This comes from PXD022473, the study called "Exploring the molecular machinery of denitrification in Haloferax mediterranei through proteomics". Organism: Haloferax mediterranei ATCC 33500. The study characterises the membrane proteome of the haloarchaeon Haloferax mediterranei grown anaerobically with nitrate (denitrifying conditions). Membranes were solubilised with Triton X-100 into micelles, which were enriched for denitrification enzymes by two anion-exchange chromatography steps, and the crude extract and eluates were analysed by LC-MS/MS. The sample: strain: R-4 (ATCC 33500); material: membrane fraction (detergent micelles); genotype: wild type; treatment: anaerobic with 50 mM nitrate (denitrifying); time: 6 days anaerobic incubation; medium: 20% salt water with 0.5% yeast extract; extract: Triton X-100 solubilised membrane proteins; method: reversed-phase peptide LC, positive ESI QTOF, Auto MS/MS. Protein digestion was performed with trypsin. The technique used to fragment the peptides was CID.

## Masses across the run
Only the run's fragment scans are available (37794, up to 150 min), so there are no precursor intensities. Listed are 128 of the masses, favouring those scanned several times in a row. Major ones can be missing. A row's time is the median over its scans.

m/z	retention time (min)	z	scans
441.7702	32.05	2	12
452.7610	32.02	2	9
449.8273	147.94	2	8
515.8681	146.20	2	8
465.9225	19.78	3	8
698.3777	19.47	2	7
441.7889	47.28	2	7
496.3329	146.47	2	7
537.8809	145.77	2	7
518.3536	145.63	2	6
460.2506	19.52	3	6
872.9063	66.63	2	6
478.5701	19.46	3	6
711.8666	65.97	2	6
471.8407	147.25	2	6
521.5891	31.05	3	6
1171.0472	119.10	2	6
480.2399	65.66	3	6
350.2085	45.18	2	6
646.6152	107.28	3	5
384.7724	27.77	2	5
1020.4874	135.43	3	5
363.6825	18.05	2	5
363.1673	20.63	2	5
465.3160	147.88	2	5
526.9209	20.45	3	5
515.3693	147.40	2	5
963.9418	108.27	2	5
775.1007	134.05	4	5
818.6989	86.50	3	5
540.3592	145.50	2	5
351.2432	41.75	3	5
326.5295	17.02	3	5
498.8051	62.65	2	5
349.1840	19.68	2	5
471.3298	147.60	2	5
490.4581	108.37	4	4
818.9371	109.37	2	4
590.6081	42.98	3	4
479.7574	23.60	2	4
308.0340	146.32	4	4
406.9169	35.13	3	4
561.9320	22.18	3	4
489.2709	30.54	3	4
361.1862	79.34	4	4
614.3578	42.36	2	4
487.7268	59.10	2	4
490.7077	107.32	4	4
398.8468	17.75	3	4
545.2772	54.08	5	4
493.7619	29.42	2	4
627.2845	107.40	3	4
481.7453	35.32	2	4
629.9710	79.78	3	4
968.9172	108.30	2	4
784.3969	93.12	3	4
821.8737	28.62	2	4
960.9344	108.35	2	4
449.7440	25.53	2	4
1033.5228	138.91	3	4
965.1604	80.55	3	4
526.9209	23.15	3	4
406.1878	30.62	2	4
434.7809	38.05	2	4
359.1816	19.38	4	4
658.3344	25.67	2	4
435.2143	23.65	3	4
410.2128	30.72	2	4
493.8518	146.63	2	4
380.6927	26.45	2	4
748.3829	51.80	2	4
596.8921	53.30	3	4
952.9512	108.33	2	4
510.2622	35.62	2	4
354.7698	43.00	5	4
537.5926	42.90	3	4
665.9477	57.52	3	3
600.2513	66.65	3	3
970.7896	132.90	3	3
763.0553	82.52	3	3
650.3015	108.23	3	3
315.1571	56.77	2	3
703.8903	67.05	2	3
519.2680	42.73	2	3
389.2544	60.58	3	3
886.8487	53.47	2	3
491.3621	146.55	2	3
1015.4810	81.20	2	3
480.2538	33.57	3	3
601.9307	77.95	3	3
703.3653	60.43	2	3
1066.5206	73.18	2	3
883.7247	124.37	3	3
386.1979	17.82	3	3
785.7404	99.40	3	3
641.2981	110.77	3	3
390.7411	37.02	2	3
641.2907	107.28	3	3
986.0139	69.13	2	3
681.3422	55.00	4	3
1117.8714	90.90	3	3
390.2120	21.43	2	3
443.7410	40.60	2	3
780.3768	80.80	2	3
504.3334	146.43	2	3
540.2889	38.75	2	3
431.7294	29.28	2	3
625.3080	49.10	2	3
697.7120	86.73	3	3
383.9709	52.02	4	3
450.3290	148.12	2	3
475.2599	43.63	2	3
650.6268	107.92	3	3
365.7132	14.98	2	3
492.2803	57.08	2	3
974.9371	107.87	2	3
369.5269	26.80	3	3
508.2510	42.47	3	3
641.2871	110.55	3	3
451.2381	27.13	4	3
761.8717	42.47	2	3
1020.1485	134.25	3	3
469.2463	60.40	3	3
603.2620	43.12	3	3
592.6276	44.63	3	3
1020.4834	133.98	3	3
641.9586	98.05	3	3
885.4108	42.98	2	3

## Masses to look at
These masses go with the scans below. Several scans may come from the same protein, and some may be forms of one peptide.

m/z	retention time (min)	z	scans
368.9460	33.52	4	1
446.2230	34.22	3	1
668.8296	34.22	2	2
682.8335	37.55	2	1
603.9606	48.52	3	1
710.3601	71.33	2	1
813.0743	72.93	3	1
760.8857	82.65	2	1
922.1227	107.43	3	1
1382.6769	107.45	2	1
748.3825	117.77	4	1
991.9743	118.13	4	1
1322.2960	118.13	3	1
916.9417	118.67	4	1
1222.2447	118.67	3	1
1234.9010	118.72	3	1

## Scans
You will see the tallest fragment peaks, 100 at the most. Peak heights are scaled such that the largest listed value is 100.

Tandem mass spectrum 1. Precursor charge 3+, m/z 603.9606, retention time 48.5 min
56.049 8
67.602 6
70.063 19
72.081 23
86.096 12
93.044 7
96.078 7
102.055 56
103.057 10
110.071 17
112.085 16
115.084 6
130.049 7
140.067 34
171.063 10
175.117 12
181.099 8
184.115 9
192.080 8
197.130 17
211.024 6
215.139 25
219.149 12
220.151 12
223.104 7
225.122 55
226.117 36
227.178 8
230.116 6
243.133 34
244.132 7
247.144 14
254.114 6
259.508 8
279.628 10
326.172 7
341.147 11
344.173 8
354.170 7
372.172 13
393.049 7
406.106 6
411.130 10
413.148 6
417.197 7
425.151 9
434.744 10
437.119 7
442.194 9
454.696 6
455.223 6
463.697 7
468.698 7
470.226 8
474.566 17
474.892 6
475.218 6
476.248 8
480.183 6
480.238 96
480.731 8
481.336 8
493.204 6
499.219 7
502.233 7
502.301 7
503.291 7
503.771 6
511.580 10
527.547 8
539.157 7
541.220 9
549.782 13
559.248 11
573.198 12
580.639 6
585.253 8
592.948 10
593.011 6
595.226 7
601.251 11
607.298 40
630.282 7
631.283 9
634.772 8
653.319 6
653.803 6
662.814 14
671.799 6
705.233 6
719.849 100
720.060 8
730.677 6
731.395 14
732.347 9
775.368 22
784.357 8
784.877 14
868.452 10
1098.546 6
Identified fragments:
175.117  y1
503.291  y5
731.395  y7
868.452  y8
434.744  y8++
1098.546  y10
549.782  y10++
607.298  y11++
719.849  y13++
784.357  y14++
243.133  b2
372.172  b3
662.814  y12-NH3++
775.368  y14-H2O++
225.122  b2-H2O
354.170  b3-H2O
102.055  a1
215.139  a2
344.173  a3
442.194  PQDT internal
70.063  imm(P)
72.081  imm(V)
86.096  imm(L/I)
110.071  imm(H)
112.085  imm(R-NH3)
103.057  a1 isotope
Top candidate: ELEPQDTEHEVASGLR
Probability: 99%

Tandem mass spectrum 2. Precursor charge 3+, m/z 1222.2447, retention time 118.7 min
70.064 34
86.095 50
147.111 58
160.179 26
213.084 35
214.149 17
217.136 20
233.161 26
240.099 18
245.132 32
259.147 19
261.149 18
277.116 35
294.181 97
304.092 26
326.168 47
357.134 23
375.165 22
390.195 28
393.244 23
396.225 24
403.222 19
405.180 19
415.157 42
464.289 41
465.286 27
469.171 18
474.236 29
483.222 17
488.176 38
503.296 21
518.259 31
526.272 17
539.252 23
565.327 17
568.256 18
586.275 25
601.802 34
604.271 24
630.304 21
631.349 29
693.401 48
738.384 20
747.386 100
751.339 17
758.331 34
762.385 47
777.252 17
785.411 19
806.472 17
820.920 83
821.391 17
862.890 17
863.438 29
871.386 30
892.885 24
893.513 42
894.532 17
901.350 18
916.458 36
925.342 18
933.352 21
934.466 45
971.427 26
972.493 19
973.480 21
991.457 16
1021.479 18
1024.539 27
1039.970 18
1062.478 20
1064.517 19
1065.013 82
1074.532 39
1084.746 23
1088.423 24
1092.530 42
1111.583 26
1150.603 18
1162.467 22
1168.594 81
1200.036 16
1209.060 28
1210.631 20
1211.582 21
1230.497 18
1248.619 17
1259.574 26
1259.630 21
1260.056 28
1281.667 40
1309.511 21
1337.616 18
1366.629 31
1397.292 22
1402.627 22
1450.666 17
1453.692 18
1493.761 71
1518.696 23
Identified fragments:
147.111  y1
294.181  y2
393.244  y3
464.289  y4
565.327  y5
693.401  y6
806.472  y7
893.513  y8
1024.539  y9
1111.583  y10
1168.594  y11
1281.667  y12
1493.761  y14
747.386  y14++
820.920  y15++
1064.517  y20++
1209.060  y23++
1337.616  y26++
390.195  b3
518.259  b4
631.349  b5
762.385  b6
863.438  b7
934.466  b8
1092.530  b10
1248.619  b12
1450.666  b14
1150.603  y11-H2O
738.384  y14-H2O++
1200.036  y23-H2O++
916.458  b8-H2O
973.480  b9-H2O
1074.532  b10-H2O
233.161  a2
213.084  PD internal
217.136  LM-CO internal
245.132  LM internal
277.116  FE internal
326.168  PDL internal
474.236  QLMT internal
488.176  PSMGD internal
70.064  imm(P)
86.095  imm(L/I)
Top candidate: LFEQLMTAGTGVSDSPSMGDFPDLGSMSLQTAVFK
Probability: 99%

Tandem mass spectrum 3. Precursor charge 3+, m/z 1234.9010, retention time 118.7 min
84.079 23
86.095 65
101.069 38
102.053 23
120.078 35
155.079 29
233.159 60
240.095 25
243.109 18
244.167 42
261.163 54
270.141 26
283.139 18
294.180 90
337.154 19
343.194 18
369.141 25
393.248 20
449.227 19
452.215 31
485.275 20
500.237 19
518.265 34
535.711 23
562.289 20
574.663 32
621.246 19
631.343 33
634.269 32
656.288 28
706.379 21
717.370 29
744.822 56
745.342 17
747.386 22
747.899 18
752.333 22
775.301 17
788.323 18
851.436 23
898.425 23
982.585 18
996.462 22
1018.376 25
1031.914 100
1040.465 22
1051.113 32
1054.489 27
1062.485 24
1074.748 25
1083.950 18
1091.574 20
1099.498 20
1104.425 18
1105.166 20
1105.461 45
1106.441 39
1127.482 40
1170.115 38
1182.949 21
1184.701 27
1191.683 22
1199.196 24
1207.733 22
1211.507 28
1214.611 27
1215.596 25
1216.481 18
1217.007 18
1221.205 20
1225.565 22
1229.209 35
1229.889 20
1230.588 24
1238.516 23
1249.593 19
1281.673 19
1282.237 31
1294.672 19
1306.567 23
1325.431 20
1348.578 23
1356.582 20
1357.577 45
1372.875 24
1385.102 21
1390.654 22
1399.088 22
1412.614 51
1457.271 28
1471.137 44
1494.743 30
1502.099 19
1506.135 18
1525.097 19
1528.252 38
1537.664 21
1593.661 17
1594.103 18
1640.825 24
Identified fragments:
294.180  y2
393.248  y3
1281.673  y12
747.386  y14++
1640.825  y15
1356.582  y26++
1385.102  y27++
1471.137  y29++
261.163  b2
518.265  b4
631.343  b5
898.425  y17-NH3++
1099.498  y21-NH3++
1229.209  precursor-NH3+++
84.079  imm(K-NH3)
86.095  imm(L/I)
102.053  imm(E)
Top candidate: LFEQLMTAGTGVSDSPSMGDFPDLGSMSLQTAVFK plus a calcium ion in place of two protons (+37.947 Da), site not determined
Probability: 40%

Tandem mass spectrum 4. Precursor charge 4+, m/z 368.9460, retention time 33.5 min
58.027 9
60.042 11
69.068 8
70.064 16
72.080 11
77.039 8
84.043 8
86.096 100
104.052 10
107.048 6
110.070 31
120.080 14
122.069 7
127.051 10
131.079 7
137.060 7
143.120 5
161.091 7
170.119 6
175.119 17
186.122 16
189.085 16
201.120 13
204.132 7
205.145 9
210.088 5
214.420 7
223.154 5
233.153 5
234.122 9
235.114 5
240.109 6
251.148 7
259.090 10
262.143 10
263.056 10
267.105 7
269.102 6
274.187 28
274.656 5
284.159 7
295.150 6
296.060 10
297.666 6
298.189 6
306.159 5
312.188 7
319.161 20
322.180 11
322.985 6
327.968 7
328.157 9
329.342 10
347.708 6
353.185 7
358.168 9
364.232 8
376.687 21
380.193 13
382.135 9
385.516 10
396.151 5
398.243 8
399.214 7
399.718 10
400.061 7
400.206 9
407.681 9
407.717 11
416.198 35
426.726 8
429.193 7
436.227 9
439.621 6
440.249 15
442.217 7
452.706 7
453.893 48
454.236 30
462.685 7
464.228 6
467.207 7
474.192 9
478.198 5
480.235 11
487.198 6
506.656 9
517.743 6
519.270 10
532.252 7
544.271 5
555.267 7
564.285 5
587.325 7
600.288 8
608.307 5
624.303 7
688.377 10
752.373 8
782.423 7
Identified fragments:
175.119  y1
274.187  y2
328.157  y5++
752.373  y6
376.687  y6++
555.267  y9++
416.198  y10+++
453.893  y11+++
364.232  b3
600.288  b10++
319.161  y5-H2O++
380.193  LHE internal
382.135  HED internal
396.151  HEE internal
70.064  imm(P)
72.080  imm(V)
86.096  imm(L/I)
110.070  imm(H)
Top candidate: LLHEEVPHEDVR
Probability: 98%

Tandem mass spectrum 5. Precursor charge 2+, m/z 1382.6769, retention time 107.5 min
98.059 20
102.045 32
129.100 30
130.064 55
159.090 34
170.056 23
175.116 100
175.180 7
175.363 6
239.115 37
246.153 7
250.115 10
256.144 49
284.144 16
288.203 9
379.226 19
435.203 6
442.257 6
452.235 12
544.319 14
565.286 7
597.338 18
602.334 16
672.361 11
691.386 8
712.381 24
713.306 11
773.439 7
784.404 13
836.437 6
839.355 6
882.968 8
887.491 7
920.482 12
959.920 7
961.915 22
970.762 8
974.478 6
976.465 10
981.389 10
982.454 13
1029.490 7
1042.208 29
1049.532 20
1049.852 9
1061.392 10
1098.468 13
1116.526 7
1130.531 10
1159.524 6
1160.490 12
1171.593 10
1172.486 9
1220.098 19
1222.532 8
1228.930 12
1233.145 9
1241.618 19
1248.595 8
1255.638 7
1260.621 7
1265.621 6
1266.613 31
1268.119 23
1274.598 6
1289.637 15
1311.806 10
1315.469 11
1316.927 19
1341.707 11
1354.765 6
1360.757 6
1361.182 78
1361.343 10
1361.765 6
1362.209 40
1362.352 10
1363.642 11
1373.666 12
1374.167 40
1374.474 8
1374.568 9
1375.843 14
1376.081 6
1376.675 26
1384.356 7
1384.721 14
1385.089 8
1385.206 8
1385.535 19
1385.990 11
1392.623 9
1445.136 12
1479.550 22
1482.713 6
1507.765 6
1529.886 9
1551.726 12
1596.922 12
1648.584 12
Identified fragments:
175.116  y1
288.203  y2
544.319  y4
773.439  y6
920.482  y7
1049.532  y8
1265.621  y10
1507.765  y12
1289.637  y22++
284.144  b2
452.235  b4
712.381  b6
1248.595  y10-NH3
982.454  y16-H2O++
1482.713  b13-NH3
256.144  a2
1373.666  precursor-H2O++
1374.167  precursor-NH3++
597.338  PPALFA internal
159.090  imm(W)
Top candidate: WPPALFASQMQK[Carbamyl]ASEEFTQQQLR
Probability: 80%

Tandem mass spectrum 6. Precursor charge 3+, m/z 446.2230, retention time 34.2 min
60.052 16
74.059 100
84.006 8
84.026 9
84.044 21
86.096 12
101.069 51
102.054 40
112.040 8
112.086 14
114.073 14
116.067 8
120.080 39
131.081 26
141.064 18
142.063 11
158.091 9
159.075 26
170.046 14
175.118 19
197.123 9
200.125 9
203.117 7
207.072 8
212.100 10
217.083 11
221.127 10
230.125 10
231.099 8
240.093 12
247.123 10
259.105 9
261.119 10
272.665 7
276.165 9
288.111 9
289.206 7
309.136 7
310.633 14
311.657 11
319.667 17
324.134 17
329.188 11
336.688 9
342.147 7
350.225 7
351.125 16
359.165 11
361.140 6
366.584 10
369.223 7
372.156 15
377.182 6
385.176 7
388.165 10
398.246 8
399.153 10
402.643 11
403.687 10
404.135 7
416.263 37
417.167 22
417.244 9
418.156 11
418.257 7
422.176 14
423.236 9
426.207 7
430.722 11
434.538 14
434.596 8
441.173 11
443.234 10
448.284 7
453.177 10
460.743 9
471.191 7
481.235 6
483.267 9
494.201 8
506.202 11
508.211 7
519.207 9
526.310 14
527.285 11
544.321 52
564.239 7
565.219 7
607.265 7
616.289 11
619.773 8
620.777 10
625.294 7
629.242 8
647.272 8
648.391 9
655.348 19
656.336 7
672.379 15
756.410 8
Identified fragments:
175.118  y1
416.263  y3
544.321  y4
272.665  y4++
672.379  y5
336.688  y5++
460.743  y7++
159.075  b2
417.167  b4
564.239  b5
158.091  y1-NH3
526.310  y4-H2O
527.285  y4-NH3
655.348  y5-NH3
756.410  y6-NH3
141.064  b2-H2O
399.153  b4-H2O
647.272  b6-H2O
131.081  a2
377.182  FTQ internal
74.059  imm(T)
84.044  imm(E-H2O)
86.096  imm(L/I)
101.069  imm(Q)
102.054  imm(E)
112.086  imm(R-NH3)
120.080  imm(F)
Top candidate: ASEEFTQQQLR
Probability: 99%

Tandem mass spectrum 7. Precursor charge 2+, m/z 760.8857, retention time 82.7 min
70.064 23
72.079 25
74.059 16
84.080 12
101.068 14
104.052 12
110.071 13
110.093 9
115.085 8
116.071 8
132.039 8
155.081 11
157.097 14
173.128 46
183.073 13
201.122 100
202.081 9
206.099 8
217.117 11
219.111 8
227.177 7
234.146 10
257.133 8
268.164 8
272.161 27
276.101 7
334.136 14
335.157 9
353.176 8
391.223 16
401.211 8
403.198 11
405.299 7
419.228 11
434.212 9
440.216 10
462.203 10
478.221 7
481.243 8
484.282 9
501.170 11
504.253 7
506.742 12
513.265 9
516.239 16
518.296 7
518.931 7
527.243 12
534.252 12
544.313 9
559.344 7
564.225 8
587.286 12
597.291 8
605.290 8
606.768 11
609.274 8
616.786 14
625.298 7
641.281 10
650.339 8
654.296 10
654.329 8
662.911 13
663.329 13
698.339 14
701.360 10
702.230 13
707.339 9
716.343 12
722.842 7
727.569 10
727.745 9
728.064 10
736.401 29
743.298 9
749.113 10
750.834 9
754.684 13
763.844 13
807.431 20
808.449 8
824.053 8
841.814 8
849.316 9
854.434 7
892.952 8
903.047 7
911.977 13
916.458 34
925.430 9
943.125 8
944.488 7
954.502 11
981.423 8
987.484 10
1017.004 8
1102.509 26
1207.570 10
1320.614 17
Identified fragments:
518.296  y4
916.458  y7
987.484  y8
1102.509  y9
625.298  y10++
1320.614  y11
201.122  b2
272.161  b3
419.228  b4
534.252  b5
605.290  b6
616.786  y10-NH3++
401.211  b4-H2O
516.239  b5-H2O
587.286  b6-H2O
74.059  a1
173.128  a2
334.136  AFD internal
70.064  imm(P)
72.079  imm(V)
Top candidate: TVAFDAPDWLETR
Probability: 90%

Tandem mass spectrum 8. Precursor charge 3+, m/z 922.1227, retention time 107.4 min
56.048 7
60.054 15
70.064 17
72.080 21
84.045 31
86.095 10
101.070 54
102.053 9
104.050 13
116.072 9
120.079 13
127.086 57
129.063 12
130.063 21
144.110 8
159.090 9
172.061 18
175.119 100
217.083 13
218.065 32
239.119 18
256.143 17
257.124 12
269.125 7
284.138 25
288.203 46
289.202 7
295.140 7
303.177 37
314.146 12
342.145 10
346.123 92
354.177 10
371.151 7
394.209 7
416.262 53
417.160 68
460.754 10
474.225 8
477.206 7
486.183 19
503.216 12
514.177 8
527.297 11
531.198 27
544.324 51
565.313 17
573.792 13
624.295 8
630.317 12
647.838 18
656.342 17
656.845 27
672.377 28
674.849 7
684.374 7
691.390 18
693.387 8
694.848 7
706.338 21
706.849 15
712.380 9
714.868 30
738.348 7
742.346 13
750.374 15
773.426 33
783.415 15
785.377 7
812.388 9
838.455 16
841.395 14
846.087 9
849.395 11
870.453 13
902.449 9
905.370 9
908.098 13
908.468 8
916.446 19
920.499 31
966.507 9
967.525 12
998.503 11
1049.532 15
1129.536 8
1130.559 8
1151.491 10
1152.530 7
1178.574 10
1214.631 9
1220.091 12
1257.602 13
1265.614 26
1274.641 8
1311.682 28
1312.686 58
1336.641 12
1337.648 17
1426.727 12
Compared with scan 6, the neutral mass is about 1427.70 Da heavier. Recurring here: that scan's y1, y3, y4, y5 and y7++.
Identified fragments:
175.119  y1
288.203  y2
416.262  y3
544.324  y4
672.377  y5
773.426  y6
920.499  y7
460.754  y7++
1049.532  y8
1178.574  y9
1265.614  y10
1336.641  y11
284.138  b2
565.313  b5
712.380  b6
783.415  b7
870.453  b8
998.503  b9
1129.536  b10
1257.602  b11
714.868  b12++
750.374  b13++
527.297  y4-NH3
624.295  y10-H2O++
706.338  b12-NH3++
785.377  b14-NH3++
849.395  b15-H2O++
256.143  a2
916.446  precursor-NH3+++
346.123  SEE internal
417.160  ASEE internal
70.064  imm(P)
84.045  imm(E-H2O)
86.095  imm(L/I)
101.070  imm(Q)
102.053  imm(E)
120.079  imm(F)
159.090  imm(W)
1337.648  y11 isotope
Top candidate: WPPALFASQMQK[Carbamyl]ASEEFTQQQLR
Probability: 90%

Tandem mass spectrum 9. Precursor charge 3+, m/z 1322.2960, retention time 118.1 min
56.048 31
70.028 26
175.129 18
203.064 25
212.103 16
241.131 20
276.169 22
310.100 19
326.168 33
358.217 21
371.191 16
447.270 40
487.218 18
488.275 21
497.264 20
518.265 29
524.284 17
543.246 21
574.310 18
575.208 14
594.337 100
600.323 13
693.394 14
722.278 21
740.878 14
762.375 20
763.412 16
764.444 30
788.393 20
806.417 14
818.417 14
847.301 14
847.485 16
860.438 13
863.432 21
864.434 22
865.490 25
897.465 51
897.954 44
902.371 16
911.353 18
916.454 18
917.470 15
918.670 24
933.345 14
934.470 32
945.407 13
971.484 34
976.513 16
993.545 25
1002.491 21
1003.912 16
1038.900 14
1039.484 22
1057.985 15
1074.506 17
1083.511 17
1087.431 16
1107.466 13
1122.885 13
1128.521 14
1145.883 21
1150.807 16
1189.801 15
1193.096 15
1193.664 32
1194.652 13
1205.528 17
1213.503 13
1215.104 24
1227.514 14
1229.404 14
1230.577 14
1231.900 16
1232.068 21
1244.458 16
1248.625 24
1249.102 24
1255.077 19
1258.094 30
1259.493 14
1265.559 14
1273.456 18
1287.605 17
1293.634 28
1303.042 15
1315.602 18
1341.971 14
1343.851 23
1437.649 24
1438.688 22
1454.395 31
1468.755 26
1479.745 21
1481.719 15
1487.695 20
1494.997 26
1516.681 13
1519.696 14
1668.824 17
Against scan 2, the neutral mass is about 300.15 Da heavier. Shared peaks include that scan's b4, b6, b7, b8 and b12. Shifted by that mass: scan 2's y1 to 447.270 (y3 here), y2 to 594.337 (y4 here), y3 to 693.394 (y5 here), y4 to 764.444 (y6 here), y5 to 865.490 (y7 here).
Identified fragments:
276.169  y2
447.270  y3
594.337  y4
693.394  y5
764.444  y6
865.490  y7
993.545  y8
1193.664  y10
1468.755  y13
897.465  y16++
1258.094  y23++
1315.602  y24++
1487.695  y28++
518.265  b4
762.375  b6
863.432  b7
934.470  b8
1248.625  b12
847.485  y7-H2O
976.513  y8-NH3
488.275  y8-H2O++
1249.102  y23-H2O++
916.454  b8-H2O
1519.696  b15-H2O
326.168  PDL internal
371.191  EQL internal
864.434  b7 isotope
Top candidate: LFEQLMTAGTGVSDSPSMGDFPDLGSMSLQTAVFK[Carbamyl]TR
Probability: 90%

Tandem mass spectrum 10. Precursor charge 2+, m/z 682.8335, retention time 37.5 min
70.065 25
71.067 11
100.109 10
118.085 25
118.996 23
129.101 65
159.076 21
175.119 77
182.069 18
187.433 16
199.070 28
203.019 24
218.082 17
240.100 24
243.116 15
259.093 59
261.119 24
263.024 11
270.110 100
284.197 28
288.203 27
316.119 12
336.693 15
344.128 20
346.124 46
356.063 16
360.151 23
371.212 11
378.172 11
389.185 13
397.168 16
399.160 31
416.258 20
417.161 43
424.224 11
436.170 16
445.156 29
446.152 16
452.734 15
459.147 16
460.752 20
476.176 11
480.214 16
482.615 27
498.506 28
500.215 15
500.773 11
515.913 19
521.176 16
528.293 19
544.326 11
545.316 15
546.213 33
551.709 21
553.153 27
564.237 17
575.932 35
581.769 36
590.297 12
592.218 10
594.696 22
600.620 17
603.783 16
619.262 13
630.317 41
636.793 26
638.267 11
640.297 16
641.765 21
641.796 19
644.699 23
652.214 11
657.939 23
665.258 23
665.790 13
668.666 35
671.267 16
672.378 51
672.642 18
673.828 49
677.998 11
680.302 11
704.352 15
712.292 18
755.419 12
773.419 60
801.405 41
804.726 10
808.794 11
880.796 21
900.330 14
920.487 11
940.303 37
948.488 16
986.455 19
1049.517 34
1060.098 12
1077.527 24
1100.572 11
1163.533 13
Identified fragments: no ion series assigned
Top candidate: no reliable match

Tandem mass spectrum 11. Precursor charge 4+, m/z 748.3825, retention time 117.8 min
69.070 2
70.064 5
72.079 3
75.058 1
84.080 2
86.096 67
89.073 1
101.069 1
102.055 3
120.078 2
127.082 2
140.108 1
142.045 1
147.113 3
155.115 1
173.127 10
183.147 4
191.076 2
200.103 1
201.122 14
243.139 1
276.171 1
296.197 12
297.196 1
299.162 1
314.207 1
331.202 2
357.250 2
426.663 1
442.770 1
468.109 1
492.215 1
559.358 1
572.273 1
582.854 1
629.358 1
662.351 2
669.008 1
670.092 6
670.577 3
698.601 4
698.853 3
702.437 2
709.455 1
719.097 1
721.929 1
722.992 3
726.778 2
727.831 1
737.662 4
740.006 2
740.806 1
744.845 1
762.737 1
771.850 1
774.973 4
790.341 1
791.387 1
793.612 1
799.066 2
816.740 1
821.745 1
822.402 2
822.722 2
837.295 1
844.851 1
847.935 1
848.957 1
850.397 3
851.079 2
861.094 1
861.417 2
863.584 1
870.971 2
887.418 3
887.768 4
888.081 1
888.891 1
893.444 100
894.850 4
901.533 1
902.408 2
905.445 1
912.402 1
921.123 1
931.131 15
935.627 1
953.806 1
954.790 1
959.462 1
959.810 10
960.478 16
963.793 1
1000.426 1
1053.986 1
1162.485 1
Identified fragments:
147.113  y1
357.250  y3
901.533  y8
662.351  y12++
791.387  y14++
847.935  y15++
905.445  y16++
822.402  y22+++
959.810  y26+++
201.122  b2
314.207  b3
442.770  y8-NH3++
296.197  b3-H2O
173.127  a2
70.064  imm(P)
72.079  imm(V)
84.080  imm(K-NH3)
86.096  imm(L/I)
101.069  imm(Q)
102.055  imm(E)
120.078  imm(F)
Top candidate: ISIPDAERDALDIEEGDLVQAFVVPIK + a calcium ion in place of two protons (+37.947 Da) (site open)
Probability: 40%

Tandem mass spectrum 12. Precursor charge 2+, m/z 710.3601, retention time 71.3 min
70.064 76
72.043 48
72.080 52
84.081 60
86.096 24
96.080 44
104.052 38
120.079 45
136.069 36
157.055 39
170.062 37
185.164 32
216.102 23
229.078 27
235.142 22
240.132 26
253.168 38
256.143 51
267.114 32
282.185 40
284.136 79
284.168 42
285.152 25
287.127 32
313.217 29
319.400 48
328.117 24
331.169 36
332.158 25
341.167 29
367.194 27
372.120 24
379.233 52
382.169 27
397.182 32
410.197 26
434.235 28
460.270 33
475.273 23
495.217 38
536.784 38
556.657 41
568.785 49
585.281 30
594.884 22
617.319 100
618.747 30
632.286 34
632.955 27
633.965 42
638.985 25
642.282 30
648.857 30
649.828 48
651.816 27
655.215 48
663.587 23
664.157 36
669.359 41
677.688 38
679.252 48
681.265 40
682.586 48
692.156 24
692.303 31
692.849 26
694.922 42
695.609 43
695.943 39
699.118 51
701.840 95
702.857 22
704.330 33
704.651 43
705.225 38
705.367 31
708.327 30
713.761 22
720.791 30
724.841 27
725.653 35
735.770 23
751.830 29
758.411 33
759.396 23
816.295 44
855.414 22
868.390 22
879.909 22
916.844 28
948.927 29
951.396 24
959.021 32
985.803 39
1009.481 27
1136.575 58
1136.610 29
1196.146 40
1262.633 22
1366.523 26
Identified fragments:
708.327  y6
855.414  y7
1136.575  y10
568.785  y10++
617.319  y11++
284.136  b2
256.143  a2
701.840  precursor-NH3++
70.064  imm(P)
84.081  imm(K-NH3)
86.096  imm(L/I)
104.052  imm(M)
120.079  imm(F)
Top candidate: WPPALFASQM[Oxidation]QK
Probability: 90%

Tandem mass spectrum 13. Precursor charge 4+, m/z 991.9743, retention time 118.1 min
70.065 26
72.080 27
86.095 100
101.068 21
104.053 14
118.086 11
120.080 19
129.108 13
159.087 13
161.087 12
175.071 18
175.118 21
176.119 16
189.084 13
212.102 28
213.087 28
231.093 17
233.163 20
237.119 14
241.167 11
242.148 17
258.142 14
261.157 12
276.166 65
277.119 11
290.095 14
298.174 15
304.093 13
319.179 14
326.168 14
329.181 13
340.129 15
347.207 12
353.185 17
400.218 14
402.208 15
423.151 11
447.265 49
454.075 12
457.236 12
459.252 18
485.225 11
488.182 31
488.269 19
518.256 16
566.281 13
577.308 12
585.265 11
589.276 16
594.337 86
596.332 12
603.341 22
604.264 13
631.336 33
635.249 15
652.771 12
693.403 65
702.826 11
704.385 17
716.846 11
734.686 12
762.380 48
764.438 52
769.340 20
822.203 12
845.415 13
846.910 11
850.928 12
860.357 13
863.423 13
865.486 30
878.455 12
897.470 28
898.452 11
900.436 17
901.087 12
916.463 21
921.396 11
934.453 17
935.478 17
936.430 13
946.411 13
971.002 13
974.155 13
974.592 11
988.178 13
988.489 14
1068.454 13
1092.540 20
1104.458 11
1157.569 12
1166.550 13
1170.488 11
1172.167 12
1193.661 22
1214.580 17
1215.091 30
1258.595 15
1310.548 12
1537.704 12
Same neutral mass as scan 9, in a different charge state and at about the same time. Recurring here: scan 9's y2, y3, y4, y5, y6, y7, y10 and y16++.
Identified fragments:
175.118  y1
276.166  y2
447.265  y3
594.337  y4
693.403  y5
347.207  y5++
764.438  y6
865.486  y7
1193.661  y10
897.470  y16++
971.002  y17++
1214.580  y22++
261.157  b2
518.256  b4
631.336  b5
762.380  b6
863.423  b7
934.453  b8
1092.540  b10
1537.704  b15
577.308  y4-NH3
488.269  y8-H2O++
845.415  b7-H2O
916.463  b8-H2O
233.163  a2
213.087  PD internal
242.148  QL internal
258.142  TGV internal
277.119  FE internal
290.095  SDS internal
304.093  MGD internal
326.168  PDL internal
329.181  SLQ internal
400.218  QTAV internal
488.182  PSMGD internal
635.249  PSMGDF internal
70.065  imm(P)
72.080  imm(V)
86.095  imm(L/I)
104.053  imm(M)
120.080  imm(F)
1215.091  y22++ isotope
Top candidate: LFEQLMTAGTGVSDSPSMGDFPDLGSMSLQTAVFK[Carbamyl]TR
Probability: 90%

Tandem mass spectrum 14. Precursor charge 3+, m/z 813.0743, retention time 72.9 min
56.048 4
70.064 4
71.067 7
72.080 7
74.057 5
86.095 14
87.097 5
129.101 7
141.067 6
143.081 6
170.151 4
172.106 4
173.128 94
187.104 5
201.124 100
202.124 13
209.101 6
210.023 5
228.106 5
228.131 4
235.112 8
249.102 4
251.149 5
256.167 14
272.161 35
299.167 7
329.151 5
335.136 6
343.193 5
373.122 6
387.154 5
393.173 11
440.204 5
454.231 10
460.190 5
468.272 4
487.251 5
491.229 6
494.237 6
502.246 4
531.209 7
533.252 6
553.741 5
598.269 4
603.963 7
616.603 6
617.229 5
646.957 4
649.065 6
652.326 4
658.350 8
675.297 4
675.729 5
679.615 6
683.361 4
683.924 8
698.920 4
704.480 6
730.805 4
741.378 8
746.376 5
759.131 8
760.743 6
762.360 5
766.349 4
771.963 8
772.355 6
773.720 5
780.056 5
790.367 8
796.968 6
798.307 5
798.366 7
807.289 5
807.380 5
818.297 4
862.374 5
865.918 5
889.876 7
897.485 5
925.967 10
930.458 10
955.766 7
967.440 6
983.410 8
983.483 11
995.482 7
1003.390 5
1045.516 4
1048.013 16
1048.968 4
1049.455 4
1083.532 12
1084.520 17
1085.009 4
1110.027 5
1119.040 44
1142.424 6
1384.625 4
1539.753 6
Identified fragments:
491.229  y4
741.378  y6
683.361  y11++
897.485  y15++
925.967  y16++
983.483  y17++
1048.013  y18++
1083.532  y19++
1119.040  y20++
201.124  b2
272.161  b3
343.193  b4
1110.027  y20-H2O++
454.231  b5-H2O
173.128  a2
143.081  AA internal
251.149  LH internal
387.154  AAED internal
70.064  imm(P)
72.080  imm(V)
86.095  imm(L/I)
Top candidate: TVAAEDGSVELERPEILHIETE
Probability: 90%

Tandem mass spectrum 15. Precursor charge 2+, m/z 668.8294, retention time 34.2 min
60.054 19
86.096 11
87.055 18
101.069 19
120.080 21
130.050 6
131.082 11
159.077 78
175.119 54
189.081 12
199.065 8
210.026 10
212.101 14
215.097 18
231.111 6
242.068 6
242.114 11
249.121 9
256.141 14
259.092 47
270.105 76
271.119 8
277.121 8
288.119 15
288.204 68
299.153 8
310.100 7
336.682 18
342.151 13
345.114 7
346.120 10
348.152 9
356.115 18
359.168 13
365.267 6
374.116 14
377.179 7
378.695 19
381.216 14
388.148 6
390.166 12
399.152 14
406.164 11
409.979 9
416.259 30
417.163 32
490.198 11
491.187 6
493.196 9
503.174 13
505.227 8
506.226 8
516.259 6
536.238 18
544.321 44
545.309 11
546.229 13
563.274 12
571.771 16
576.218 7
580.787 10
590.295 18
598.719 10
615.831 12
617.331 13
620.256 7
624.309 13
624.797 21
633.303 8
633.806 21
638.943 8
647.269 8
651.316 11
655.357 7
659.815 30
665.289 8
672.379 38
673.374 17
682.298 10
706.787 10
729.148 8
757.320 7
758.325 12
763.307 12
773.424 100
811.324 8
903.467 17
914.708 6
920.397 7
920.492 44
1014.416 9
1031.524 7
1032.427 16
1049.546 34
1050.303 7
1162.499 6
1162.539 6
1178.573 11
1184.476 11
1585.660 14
The same neutral mass as scan 6, at another charge and at about the same time. Recurring here: scan 6's b2, b4, y1, y3, y4 and y5.
Identified fragments:
175.119  y1
288.204  y2
416.259  y3
544.321  y4
672.379  y5
773.424  y6
920.492  y7
1049.546  y8
1178.573  y9
633.303  y10++
159.077  b2
288.119  b3
417.163  b4
665.289  b6
1162.539  b10
655.357  y5-NH3
903.467  y7-NH3
1031.524  y8-H2O
516.259  y8-H2O++
580.787  y9-H2O++
624.309  y10-H2O++
624.797  y10-NH3++
270.105  b3-H2O
399.152  b4-H2O
546.229  b5-H2O
647.269  b6-H2O
1032.427  b9-NH3
131.082  a2
659.815  precursor-H2O++
231.111  FT-H2O internal
249.121  FT internal
259.092  EE internal
388.148  EEF-H2O internal
406.164  EEF internal
493.196  SEEF internal
506.226  EFTQ internal
86.096  imm(L/I)
120.080  imm(F)
Top candidate: ASEEFTQQQLR
Probability: 99%

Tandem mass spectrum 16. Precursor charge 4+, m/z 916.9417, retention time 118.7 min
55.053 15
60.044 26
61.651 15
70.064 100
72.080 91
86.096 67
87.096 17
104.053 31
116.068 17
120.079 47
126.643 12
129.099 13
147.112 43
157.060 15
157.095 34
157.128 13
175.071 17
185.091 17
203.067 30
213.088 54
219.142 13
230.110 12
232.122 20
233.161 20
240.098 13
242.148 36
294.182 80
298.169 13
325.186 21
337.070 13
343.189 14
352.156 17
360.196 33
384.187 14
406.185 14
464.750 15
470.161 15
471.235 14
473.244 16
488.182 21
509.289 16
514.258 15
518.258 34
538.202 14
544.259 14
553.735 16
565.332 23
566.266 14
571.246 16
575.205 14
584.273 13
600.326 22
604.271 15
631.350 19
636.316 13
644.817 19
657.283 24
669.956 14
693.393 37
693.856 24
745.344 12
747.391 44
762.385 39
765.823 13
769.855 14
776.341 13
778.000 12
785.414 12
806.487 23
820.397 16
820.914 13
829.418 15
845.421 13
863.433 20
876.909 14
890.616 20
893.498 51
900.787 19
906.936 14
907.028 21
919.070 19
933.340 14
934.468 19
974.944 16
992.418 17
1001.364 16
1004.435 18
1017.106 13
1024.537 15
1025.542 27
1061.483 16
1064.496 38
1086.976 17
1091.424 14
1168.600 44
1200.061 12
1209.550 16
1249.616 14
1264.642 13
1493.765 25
The same neutral mass as scan 2, at another charge and at about the same time. The peaks in common include that scan's y7, y8, y9, y11, y14, y14++, y15++ and y20++.
Identified fragments:
147.112  y1
294.182  y2
565.332  y5
693.393  y6
806.487  y7
893.498  y8
1024.537  y9
1168.600  y11
1493.765  y14
747.391  y14++
820.914  y15++
906.936  y17++
1064.496  y20++
518.258  b4
631.350  b5
762.385  b6
863.433  b7
934.468  b8
1264.642  y12-NH3
1200.061  y23-H2O++
745.344  b6-NH3
845.421  b7-H2O
233.161  a2
157.095  GV internal
175.071  SD-CO internal
185.091  SP internal
203.067  SD internal
213.088  PD internal
242.148  QL internal
488.182  PSMGD internal
60.044  imm(S)
70.064  imm(P)
72.080  imm(V)
86.096  imm(L/I)
104.053  imm(M)
120.079  imm(F)
Top candidate: LFEQLMTAGTGVSDSPSMGDFPDLGSMSLQTAVFK
Probability: 99%

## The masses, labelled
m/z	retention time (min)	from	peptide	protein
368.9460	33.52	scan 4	LLHEEVPHEDVR	pepP
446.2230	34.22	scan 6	ASEEFTQQQLR	gap12
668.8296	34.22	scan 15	ASEEFTQQQLR	gap12
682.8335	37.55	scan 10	unassigned	-
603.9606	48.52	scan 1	ELEPQDTEHEVASGLR	pepP
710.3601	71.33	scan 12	WPPALFASQM[Oxidation]QK	gap12
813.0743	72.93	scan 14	TVAAEDGSVELERPEILHIETE	pepP
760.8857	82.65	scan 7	TVAFDAPDWLETR	pepP
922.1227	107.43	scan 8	WPPALFASQMQK[Carbamyl]ASEEFTQQQLR	gap12
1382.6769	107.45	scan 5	WPPALFASQMQK[Carbamyl]ASEEFTQQQLR (uncertain)	gap12, if the peptide is right
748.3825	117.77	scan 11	ISIPDAERDALDIEEGDLVQAFVVPIK + a calcium ion in place of two protons (+37.947 Da) (site open) (only a guess)	gap12, if the peptide is right
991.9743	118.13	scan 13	LFEQLMTAGTGVSDSPSMGDFPDLGSMSLQTAVFK[Carbamyl]TR	gap12
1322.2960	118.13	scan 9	LFEQLMTAGTGVSDSPSMGDFPDLGSMSLQTAVFK[Carbamyl]TR	gap12
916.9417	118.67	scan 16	LFEQLMTAGTGVSDSPSMGDFPDLGSMSLQTAVFK	gap12
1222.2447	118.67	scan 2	LFEQLMTAGTGVSDSPSMGDFPDLGSMSLQTAVFK	gap12
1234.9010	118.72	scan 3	LFEQLMTAGTGVSDSPSMGDFPDLGSMSLQTAVFK plus a calcium ion in place of two protons (+37.947 Da), site not determined (only a guess)	gap12, if the peptide is right

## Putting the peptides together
- Scans 1, 4, 7 and 14: 4 peptides of Peptidase (pepP, I3R7B8). These scans cover residues 72-83, 152-167, 223-235 and 347-368 of its 368 residues.
- Scans 2, 6, 8, 9, 12, 13, 15 and 16: 5 peptides of Poly(3-hydroxyalkanoate) granule-associated 12 kDa protein (gap12, I3R9Z1). These scans cover residues 10-69 of its 110 residues. Scans 3, 5 and 11 may belong here too.